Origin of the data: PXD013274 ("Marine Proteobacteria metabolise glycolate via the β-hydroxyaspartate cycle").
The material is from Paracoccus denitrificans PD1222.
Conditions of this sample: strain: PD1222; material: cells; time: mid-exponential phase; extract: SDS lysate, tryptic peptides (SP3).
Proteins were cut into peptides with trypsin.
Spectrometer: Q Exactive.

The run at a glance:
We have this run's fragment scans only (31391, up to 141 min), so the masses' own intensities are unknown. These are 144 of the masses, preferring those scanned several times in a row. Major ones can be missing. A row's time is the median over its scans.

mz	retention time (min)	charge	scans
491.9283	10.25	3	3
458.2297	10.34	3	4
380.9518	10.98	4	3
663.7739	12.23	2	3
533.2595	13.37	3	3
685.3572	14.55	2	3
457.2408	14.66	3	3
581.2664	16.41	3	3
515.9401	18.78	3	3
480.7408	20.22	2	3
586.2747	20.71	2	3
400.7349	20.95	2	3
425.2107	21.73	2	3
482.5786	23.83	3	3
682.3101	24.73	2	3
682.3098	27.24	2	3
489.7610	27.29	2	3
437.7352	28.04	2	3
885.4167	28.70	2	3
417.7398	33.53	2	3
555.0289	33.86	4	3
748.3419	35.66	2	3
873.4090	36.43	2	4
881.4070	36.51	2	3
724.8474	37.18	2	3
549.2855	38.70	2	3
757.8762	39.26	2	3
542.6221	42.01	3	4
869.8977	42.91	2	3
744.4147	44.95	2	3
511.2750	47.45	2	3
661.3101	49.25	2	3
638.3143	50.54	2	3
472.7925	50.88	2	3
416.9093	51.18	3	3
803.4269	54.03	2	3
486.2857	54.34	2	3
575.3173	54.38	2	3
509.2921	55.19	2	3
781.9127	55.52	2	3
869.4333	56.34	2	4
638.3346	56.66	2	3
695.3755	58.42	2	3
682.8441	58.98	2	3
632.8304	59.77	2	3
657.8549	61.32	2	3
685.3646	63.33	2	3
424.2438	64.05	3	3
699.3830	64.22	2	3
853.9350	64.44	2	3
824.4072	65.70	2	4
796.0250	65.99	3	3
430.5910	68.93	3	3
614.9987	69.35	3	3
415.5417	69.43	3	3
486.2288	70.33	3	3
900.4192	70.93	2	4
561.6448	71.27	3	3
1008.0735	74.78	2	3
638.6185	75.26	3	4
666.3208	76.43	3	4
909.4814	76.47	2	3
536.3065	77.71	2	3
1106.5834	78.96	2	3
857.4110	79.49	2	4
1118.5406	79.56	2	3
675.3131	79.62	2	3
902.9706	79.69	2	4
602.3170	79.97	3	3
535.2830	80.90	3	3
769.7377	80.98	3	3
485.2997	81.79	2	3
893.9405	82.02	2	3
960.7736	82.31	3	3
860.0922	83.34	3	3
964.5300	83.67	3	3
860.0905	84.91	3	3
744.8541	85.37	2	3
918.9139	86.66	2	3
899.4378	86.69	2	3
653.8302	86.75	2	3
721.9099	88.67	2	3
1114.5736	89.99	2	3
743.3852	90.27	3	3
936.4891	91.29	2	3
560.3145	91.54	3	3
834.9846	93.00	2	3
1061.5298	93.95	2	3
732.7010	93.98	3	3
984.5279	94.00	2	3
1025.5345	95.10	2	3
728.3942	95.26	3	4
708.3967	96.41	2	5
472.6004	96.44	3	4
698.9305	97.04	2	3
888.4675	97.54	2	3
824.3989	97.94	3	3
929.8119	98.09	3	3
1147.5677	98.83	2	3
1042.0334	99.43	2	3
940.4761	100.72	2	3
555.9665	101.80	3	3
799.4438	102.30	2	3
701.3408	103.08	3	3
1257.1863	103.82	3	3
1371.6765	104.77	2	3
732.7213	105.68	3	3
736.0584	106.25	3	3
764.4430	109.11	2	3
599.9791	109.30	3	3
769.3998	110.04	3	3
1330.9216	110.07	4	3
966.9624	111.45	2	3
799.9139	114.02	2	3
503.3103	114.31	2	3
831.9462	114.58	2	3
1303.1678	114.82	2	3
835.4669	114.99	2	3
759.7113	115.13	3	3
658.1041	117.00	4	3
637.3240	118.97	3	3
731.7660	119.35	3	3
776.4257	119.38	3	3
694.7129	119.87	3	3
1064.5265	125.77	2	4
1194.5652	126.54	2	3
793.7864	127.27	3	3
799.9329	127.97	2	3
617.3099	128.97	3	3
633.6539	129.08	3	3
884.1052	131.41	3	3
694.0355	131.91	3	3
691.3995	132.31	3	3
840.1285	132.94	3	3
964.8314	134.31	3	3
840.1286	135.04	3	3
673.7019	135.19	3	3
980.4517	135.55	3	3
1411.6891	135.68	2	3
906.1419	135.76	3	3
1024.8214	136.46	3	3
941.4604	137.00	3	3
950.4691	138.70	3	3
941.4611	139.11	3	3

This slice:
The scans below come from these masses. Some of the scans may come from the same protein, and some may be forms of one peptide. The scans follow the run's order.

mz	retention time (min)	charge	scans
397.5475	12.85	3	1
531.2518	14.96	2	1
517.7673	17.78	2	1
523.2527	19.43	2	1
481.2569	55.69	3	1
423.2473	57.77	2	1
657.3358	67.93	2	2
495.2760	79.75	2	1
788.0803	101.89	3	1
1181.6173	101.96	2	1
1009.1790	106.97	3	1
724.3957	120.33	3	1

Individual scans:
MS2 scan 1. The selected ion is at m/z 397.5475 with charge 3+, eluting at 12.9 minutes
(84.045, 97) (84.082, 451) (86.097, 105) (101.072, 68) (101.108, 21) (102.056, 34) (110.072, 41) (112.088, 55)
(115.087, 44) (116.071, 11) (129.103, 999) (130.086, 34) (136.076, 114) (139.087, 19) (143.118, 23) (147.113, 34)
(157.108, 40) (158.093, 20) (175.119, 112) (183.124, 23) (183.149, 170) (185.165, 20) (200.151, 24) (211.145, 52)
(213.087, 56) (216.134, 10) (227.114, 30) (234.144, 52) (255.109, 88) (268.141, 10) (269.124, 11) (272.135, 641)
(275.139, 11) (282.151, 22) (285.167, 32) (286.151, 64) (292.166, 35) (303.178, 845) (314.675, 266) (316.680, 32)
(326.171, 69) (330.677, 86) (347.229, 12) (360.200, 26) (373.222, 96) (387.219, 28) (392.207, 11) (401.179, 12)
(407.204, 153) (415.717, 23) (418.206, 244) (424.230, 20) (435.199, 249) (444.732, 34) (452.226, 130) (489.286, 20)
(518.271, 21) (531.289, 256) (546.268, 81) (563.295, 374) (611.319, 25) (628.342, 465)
Ranking: {"RDYKPLDQR": "very strong"}
Source protein: Citrate synthase (Pden_3716, A1B8D9)
Interpreted peaks: 303.18: y(2) | 272.14: b(2) | 628.34: y(5) | 84.08: imm K-NH3 | 563.30: b(4) | 314.68: y(5)^2+ | 531.29: y(4) | 435.20: b(3) | 418.21: y(3) | 183.15: int PL-CO | 407.20: a(3) | 136.08: imm Y | 175.12: y(1) | 86.10: imm L/I | 84.05: imm Q-NH3 | 255.11: b(2)-NH3 | 330.68: b(5)^2+ | 546.27: b(4)-NH3 | 326.17: int PLD | 101.07: imm Q | 286.15: y(2)-NH3 | 112.09: imm R-NH3 | 211.15: int PL | 157.11: y(1)-H2O | 292.17: int YK | 444.73: b(7)^2+ | 285.17: y(2)-H2O | 387.22: b(6)^2+ | 611.32: y(5)-NH3 | 282.15: b(4)^2+ | 101.11: imm K | 158.09: y(1)-NH3 | 401.18: y(3)-NH3

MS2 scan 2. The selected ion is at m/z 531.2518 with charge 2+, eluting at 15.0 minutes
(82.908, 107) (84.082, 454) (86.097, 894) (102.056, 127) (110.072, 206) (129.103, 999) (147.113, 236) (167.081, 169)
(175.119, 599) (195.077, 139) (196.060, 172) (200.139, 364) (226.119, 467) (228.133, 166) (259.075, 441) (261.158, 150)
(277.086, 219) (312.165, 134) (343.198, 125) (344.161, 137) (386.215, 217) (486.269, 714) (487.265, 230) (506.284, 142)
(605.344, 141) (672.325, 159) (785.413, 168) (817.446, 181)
Ranking: {"EM[+15.9949]IADPQNK": "very strong"}
Source protein: Citrate synthase (Pden_3716, A1B8D9)
Interpreted peaks: 129.10: y(1)-H2O | 86.10: imm L/I | 486.27: y(4) | 84.08: imm K-NH3 | 259.08: b(2)-H2O | 147.11: y(1) | 277.09: b(2) | 785.41: y(7) | 672.33: y(6) | 261.16: y(2) | 102.06: a(1)

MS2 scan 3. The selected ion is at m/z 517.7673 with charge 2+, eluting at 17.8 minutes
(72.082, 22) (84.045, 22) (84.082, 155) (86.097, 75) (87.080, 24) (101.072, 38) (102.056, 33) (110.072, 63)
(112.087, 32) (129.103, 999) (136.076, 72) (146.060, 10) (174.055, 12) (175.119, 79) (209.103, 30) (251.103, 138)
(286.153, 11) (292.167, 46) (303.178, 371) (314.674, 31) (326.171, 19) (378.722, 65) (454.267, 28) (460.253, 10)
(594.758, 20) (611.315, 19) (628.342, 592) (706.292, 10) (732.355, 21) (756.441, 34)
Against scan 1, this peptide measures about 156.10 Da lighter. Shared peaks include that scan's y(1), y(2), y(5) and y(5)^2+.
Ranking: {"DYKPLDQR": "very strong"}
Source protein: Citrate synthase (Pden_3716, A1B8D9)
Interpreted peaks: 628.34: y(5) | 303.18: y(2) | 84.08: imm K-NH3 | 251.10: a(2) | 175.12: y(1) | 86.10: imm L/I | 136.08: imm Y | 378.72: y(6)^2+ | 292.17: int YK | 101.07: imm Q | 756.44: y(6) | 112.09: imm R-NH3 | 314.67: y(5)^2+ | 454.27: int KPLD | 84.05: imm Q-NH3 | 732.36: b(6) | 611.32: y(5)-NH3 | 326.17: int PLD | 286.15: y(2)-NH3 | 460.25: y(7)^2+

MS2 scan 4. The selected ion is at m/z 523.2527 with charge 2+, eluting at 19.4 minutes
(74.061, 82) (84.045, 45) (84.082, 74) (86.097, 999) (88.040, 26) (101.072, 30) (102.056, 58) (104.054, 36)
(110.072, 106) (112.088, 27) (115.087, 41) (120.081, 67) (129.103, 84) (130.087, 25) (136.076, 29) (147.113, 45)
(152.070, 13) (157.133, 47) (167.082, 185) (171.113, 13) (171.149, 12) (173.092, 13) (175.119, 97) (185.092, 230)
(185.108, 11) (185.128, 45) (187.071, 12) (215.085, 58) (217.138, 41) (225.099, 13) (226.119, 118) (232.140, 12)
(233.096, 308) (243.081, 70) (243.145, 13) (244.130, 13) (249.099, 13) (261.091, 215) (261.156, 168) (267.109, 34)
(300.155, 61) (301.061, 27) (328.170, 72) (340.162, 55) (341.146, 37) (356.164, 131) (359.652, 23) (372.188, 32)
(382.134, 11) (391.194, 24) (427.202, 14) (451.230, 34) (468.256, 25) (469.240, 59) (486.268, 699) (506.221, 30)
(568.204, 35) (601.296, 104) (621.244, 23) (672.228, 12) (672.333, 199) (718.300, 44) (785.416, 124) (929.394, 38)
Against scan 2, the neutral mass is about 16.00 Da lighter. Recurring here: that scan's y(1), y(2), y(4), y(6) and y(7). Moved by the same mass: scan 2's b(2) to 261.09.
Ranking: {"EMIADPQNK": "very strong"}
Source protein: Citrate synthase (Pden_3716, A1B8D9)
Interpreted peaks: 86.10: imm L/I | 486.27: y(4) | 233.10: a(2) | 261.09: b(2) | 672.33: y(6) | 261.16: y(2) | 356.16: b(3)-H2O | 785.42: y(7) | 226.12: int PQ | 601.30: y(5) | 129.10: y(1)-H2O | 84.08: imm K-NH3 | 243.08: b(2)-H2O | 300.16: int IAD | 469.24: y(4)-NH3 | 102.06: a(1) | 340.16: int PQN | 157.13: int IA-CO | 84.05: imm E-H2O | 147.11: y(1) | 185.13: int IA | 341.15: int DPQ | 104.05: imm M | 372.19: y(3)-NH3 | 101.07: imm Q | 88.04: imm D | 468.26: y(4)-H2O | 130.09: y(1)-NH3 | 427.20: b(4)-H2O | 243.15: y(2)-H2O | 244.13: y(2)-NH3 | 187.07: int AD

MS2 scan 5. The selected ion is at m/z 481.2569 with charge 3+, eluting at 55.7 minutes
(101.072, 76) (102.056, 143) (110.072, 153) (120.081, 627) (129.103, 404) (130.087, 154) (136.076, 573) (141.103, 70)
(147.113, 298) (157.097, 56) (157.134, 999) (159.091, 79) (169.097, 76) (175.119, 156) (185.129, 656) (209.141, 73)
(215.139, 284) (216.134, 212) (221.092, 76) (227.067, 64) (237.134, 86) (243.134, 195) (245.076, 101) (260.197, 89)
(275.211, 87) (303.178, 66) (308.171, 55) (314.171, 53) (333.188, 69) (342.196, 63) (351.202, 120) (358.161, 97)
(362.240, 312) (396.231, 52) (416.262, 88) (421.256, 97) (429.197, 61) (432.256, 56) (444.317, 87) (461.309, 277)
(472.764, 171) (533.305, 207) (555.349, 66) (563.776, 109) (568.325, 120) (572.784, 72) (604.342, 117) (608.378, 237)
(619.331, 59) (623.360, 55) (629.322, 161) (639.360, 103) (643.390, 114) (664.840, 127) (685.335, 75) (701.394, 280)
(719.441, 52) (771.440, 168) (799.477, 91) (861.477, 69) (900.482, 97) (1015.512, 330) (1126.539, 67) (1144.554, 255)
Ranking: {"IALEDEYFVSKK": "very strong"}
Source protein: Citrate synthase (Pden_3716, A1B8D9)
Interpreted peaks: 157.13: a(2) | 185.13: b(2) | 120.08: imm F | 136.08: imm Y | 129.10: y(1)-H2O | 1015.51: y(8) | 362.24: y(3) | 147.11: y(1) | 215.14: int LE-CO | 461.31: y(4) | 1144.55: y(9) | 608.38: y(5) | 216.13: int SK | 243.13: int LE | 771.44: y(6) | 629.32: y(10)^2+ | 130.09: y(1)-NH3 | 102.06: imm E | 664.84: y(11)^2+ | 563.78: y(9)-H2O^2+ | 245.08: int ED | 900.48: y(7) | 358.16: int LED | 275.21: y(2) | 572.78: y(9)^2+ | 1126.54: y(9)-H2O | 227.07: int ED-H2O | 429.20: int ALED | 314.17: int ALE
Further peaks fit a co-eluting peptide: HVALFATPATVASR, 3+, precursor 480.94. Ions: 175.12: y(1) | 237.13: b(2) | 308.17: b(3) | 333.19: y(3) | 421.26: b(4) | 432.26: y(4) | 533.31: y(5) | 568.33: b(5) | 604.34: y(6) | 639.36: b(6) | 701.39: y(7)

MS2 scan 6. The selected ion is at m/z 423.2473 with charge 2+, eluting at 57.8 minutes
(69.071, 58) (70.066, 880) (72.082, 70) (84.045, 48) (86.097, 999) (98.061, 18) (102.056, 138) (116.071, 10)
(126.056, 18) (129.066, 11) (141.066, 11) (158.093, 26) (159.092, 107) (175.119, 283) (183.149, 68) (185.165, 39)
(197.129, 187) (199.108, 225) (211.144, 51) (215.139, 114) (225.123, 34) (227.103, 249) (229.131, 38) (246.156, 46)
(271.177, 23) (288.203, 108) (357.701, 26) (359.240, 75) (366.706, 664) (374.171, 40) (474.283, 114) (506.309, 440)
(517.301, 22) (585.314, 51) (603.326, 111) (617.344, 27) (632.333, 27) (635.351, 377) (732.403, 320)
Ranking: {"IPEFLAR": "moderate", "IPEFIAR": "very weak"}
Mass alone cannot separate the I and L versions.
Source protein: Citrate synthase (Pden_3716, A1B8D9)
Interpreted peaks (first sequence): 86.10: imm L/I | 70.07: imm P | 366.71: y(6)^2+ | 506.31: y(4) | 635.35: y(5) | 732.40: y(6) | 175.12: y(1) | 227.10: int PE | 199.11: int PE-CO | 102.06: imm E | 359.24: y(3) | 183.15: a(2) | 211.14: b(2) | 84.05: imm E-H2O | 246.16: y(2) | 374.17: int PEF | 229.13: y(2)-NH3 | 617.34: y(5)-H2O | 158.09: y(1)-NH3 | 357.70: y(6)-H2O^2+

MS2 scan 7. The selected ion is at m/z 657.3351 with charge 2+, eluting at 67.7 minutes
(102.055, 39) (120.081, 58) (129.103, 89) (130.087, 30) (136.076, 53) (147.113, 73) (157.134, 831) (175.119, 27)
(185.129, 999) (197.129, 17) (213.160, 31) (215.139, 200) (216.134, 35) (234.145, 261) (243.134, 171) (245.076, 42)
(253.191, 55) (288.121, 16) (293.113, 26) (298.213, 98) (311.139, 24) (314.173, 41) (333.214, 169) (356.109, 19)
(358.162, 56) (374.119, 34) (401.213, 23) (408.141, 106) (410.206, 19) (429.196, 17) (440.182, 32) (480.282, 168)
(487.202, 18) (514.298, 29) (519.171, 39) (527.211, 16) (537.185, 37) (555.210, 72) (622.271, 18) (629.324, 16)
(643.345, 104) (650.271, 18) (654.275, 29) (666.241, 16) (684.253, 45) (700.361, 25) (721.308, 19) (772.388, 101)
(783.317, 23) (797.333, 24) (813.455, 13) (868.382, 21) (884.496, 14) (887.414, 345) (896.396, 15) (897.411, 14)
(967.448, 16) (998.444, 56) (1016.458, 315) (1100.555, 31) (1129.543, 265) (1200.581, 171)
Compared with scan 5, the neutral mass is about 128.09 Da lighter. The peaks in common include that scan's b(2) and y(1). Shifted by that mass: that scan's y(3) to 234.15 (y(2) here), y(4) to 333.21 (y(3) here), y(5) to 480.28 (y(4) here), y(6) to 643.35 (y(5) here), y(7) to 772.39 (y(6) here).
Ranking: {"IALEDEYFVSK": "very strong"}
Source protein: Citrate synthase (Pden_3716, A1B8D9)
Interpreted peaks: 185.13: b(2) | 157.13: a(2) | 887.41: y(7) | 1016.46: y(8) | 1129.54: y(9) | 234.15: y(2) | 215.14: int LE-CO | 243.13: int LE | 1200.58: y(10) | 333.21: y(3) | 480.28: y(4) | 408.14: int DEY | 643.35: y(5) | 772.39: y(6) | 298.21: b(3) | 129.10: y(1)-H2O | 147.11: y(1) | 555.21: int DEYF | 120.08: imm F | 998.44: y(8)-H2O | 358.16: int LED | 136.08: imm Y | 245.08: int ED | 314.17: int ALE | 102.06: imm E | 537.19: int EDEY | 216.13: y(2)-H2O | 374.12: int EDE | 440.18: int EYF | 130.09: y(1)-NH3 | 293.11: int EY | 311.14: int YF | 356.11: int EDE-H2O | 410.21: int YFV | 487.20: int LEDE | 429.20: int ALED

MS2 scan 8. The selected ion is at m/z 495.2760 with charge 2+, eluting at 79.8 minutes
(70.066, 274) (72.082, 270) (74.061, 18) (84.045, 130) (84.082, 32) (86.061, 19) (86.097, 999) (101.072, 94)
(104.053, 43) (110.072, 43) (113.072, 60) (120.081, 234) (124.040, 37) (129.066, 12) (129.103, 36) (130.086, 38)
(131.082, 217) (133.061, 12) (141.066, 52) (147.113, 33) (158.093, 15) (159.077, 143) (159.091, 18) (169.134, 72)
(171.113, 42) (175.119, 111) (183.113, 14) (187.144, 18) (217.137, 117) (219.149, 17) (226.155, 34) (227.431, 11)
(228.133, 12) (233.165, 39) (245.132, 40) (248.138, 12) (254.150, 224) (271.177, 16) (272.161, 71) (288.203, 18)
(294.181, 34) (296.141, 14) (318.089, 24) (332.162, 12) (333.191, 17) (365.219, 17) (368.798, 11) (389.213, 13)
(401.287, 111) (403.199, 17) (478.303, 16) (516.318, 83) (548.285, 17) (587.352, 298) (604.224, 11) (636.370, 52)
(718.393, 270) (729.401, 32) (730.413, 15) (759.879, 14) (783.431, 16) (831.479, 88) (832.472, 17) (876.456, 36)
Ranking: {"GTLMADILR": "very strong"}
Source protein: Class I SAM-dependent methyltransferase (Pden_2212, A1B460)
Interpreted peaks: 86.10: imm L/I | 587.35: y(5) | 718.39: y(6) | 254.15: b(3)-H2O | 131.08: a(2) | 159.08: b(2) | 217.14: int LM-CO | 401.29: y(3) | 175.12: y(1) | 831.48: y(7) | 516.32: y(4) | 272.16: b(3) | 141.07: b(2)-H2O | 104.05: imm M | 245.13: int LM | 294.18: y(5)^2+ | 74.06: imm T | 288.20: y(2) | 403.20: b(4) | 271.18: y(2)-NH3 | 158.09: y(1)-NH3
Further peaks fit a co-eluting peptide: SASDDQPFSALAFK, 3+, precursor 495.24. Ions: 147.11: y(1) | 365.22: y(3) | 478.30: y(4) | 604.22: b(6) | 636.37: y(6)

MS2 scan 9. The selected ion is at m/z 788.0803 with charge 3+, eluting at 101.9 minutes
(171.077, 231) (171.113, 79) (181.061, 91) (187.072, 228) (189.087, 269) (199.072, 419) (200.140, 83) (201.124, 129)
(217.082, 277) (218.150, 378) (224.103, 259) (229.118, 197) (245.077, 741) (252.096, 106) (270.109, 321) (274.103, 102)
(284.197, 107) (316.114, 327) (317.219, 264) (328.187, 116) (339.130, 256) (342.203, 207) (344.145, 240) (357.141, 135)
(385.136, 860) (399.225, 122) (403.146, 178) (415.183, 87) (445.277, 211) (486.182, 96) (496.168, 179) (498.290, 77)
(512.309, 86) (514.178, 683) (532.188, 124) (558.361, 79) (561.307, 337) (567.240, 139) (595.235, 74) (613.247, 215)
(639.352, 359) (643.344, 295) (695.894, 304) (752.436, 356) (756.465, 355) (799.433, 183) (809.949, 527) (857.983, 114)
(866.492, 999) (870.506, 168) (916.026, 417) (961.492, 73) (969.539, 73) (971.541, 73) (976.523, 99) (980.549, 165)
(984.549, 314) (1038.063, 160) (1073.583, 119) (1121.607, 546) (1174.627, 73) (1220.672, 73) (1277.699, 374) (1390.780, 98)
Ranking: {"ESADEVLDLLGVHNNPTLQVAK": "very strong"}
Source protein: Citrate synthase (Pden_3716, A1B8D9)
Interpreted peaks: 866.49: y(16)^2+ | 385.14: b(4)-H2O | 245.08: int DE | 514.18: b(5)-H2O | 1121.61: y(10) | 809.95: y(15)^2+ | 199.07: b(2)-H2O | 916.03: y(17)^2+ | 218.15: y(2) | 1277.70: y(12) | 639.35: y(12)^2+ | 752.44: y(14)^2+ | 756.47: y(7) | 561.31: y(10)^2+ | 316.11: int ADE | 270.11: b(3)-H2O | 984.55: y(9) | 695.89: y(13)^2+ | 217.08: b(2) | 189.09: a(2) | 317.22: y(3) | 344.15: int DEV | 187.07: int AD | 613.25: b(6)-H2O | 445.28: y(4) | 342.20: int EVL | 229.12: int EV | 403.15: b(4) | 870.51: y(8) | 980.55: y(18)^2+ | 1038.06: y(19)^2+ | 201.12: y(2)-NH3 | 532.19: b(5) | 399.23: int DLLG | 1073.58: y(20)^2+ | 328.19: int VLD | 857.98: y(16)-NH3^2+ | 274.10: int SAD | 1390.78: y(13) | 415.18: int ADEV | 200.14: y(2)-H2O | 558.36: y(5) | 971.54: y(18)-H2O^2+ | 1220.67: y(11)
Further peaks fit a co-eluting peptide: VAIIDLDPQGNASTGLGVPLEER, 3+, precursor 788.75. Ions: 171.11: b(2) | 284.20: b(3) | 512.31: b(5) | 643.34: y(5) | 799.43: y(7) | 969.54: y(9)

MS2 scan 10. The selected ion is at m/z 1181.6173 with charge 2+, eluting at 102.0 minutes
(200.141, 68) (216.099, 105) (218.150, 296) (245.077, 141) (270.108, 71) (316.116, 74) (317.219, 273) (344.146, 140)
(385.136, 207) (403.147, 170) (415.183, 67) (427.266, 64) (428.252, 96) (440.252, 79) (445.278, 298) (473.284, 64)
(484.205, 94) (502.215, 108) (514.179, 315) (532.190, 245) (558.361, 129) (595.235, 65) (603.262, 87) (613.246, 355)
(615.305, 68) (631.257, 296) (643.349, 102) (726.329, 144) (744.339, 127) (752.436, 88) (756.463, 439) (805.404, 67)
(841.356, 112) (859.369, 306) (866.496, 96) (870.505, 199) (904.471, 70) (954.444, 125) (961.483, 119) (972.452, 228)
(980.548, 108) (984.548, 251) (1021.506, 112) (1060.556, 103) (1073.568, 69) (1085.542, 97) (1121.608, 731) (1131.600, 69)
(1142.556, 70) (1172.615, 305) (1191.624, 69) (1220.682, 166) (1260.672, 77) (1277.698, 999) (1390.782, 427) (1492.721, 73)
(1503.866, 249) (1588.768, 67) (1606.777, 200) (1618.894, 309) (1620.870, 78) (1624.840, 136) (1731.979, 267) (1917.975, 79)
The same neutral mass as scan 9, in a different charge state and at about the same time. The peaks in common include scan 9's y(9), y(10), y(11), y(12), y(13), y(14)^2+, y(16)^2+ and y(18)^2+.
Ranking: {"ESADEVLDLLGVHNNPTLQVAK": "very strong"}
Source protein: Citrate synthase (Pden_3716, A1B8D9)
Interpreted peaks: 1277.70: y(12) | 1121.61: y(10) | 756.46: y(7) | 1390.78: y(13) | 613.25: b(6)-H2O | 514.18: b(5)-H2O | 1618.89: y(15) | 859.37: b(8) | 1172.62: parent-H2O^2+ | 445.28: y(4) | 631.26: b(6) | 218.15: y(2) | 317.22: y(3) | 1731.98: y(16) | 984.55: y(9) | 1503.87: y(14) | 532.19: b(5) | 972.45: b(9) | 385.14: b(4)-H2O | 1606.78: b(15) | 870.51: y(8) | 403.15: b(4) | 1220.68: y(11) | 726.33: b(7)-H2O | 245.08: int DE | 344.15: int DEV | 558.36: y(5) | 744.34: b(7) | 954.44: b(9)-H2O | 841.36: b(8)-H2O | 980.55: y(18)^2+ | 1085.54: b(10) | 866.50: y(16)^2+ | 428.25: y(4)-NH3 | 752.44: y(14)^2+ | 603.26: a(6) | 440.25: int PTLQ | 1260.67: y(12)-NH3 | 316.12: int ADE | 1492.72: b(14) | 270.11: b(3)-H2O | 1142.56: b(11) | 200.14: y(2)-H2O | 415.18: int ADEV | 1588.77: b(15)-H2O | 427.27: y(4)-H2O

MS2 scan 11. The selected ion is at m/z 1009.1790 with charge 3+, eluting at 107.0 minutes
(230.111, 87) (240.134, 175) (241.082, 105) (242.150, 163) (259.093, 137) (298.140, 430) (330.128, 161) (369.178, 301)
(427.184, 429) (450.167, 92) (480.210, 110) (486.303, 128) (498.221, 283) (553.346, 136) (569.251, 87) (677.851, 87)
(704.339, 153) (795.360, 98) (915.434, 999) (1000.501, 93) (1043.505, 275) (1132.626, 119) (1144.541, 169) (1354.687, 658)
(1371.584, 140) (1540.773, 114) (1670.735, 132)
Ranking: {"LTQGAWELTDIKEWPLTQPNPETMAR": "strong"}
Source protein: Permease YjgP/YjgQ family protein (Pden_0901, A1B0G8)
Interpreted peaks: 915.43: y(8) | 1354.69: y(12) | 1043.51: y(9) | 1144.54: y(10) | 704.34: y(6) | 1540.77: y(13) | 1000.50: b(9) | 677.85: y(12)^2+

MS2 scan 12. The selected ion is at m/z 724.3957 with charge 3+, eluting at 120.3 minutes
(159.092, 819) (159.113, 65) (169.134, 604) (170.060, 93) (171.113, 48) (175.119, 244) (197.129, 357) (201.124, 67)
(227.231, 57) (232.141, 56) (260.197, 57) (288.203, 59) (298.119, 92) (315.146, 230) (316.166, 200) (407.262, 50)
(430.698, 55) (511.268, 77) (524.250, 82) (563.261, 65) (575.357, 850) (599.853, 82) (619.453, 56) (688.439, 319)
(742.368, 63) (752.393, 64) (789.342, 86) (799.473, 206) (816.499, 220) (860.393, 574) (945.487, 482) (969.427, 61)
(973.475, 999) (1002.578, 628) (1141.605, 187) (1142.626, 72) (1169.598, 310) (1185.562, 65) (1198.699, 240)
Ranking: {"DSFGRPEAIPVWQLPAFIK": "very strong"}
Source protein: Permease YjgP/YjgQ family protein (Pden_0901, A1B0G8)
Interpreted peaks: 973.48: b(9) | 575.36: y(5) | 159.09: imm W | 1002.58: y(8) | 169.13: int PV-CO | 860.39: b(8) | 197.13: int PV | 688.44: y(6) | 1169.60: b(11) | 1198.70: y(10) | 315.15: int WQ | 816.50: y(7) | 799.47: y(7)-NH3 | 316.17: int PAF | 1141.61: a(11) | 599.85: y(10)^2+ | 511.27: int PVWQ | 563.26: b(5) | 742.37: b(13)^2+ | 260.20: y(2) | 430.70: b(8)^2+ | 407.26: y(3)

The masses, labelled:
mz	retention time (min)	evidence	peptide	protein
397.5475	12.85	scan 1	RDYKPLDQR	Citrate synthase (A1B8D9)
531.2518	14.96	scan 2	EM[+15.9949]IADPQNK	Citrate synthase (A1B8D9)
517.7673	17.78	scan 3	DYKPLDQR	Citrate synthase (A1B8D9)
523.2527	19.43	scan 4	EMIADPQNK	Citrate synthase (A1B8D9)
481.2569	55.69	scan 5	IALEDEYFVSKK	Citrate synthase (A1B8D9)
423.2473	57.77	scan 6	IPEFLAR (I or L uncertain)	Citrate synthase (A1B8D9)
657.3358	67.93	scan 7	IALEDEYFVSK	Citrate synthase (A1B8D9)
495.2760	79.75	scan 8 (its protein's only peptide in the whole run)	GTLMADILR	Class I SAM-dependent methyltransferase (A1B460) (rests on one peptide)
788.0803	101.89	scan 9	ESADEVLDLLGVHNNPTLQVAK	Citrate synthase (A1B8D9)
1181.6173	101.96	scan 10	ESADEVLDLLGVHNNPTLQVAK	Citrate synthase (A1B8D9)
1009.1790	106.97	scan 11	LTQGAWELTDIKEWPLTQPNPETMAR	Permease YjgP/YjgQ family protein (A1B0G8)
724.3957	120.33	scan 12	DSFGRPEAIPVWQLPAFIK	Permease YjgP/YjgQ family protein (A1B0G8)

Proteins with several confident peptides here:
- Scans 1, 2, 3, 4, 5, 6, 7, 9 and 10: 7 peptides of Citrate synthase (Pden_3716, A1B8D9). These scans cover residues 286-292, 322-343, 348-359, 400-408 and 422-430 of its 430 residues.
- Scans 11 and 12: 2 peptides of Permease YjgP/YjgQ family protein (Pden_0901, A1B0G8). These scans cover residues 209-234 and 252-270 of its 373 residues.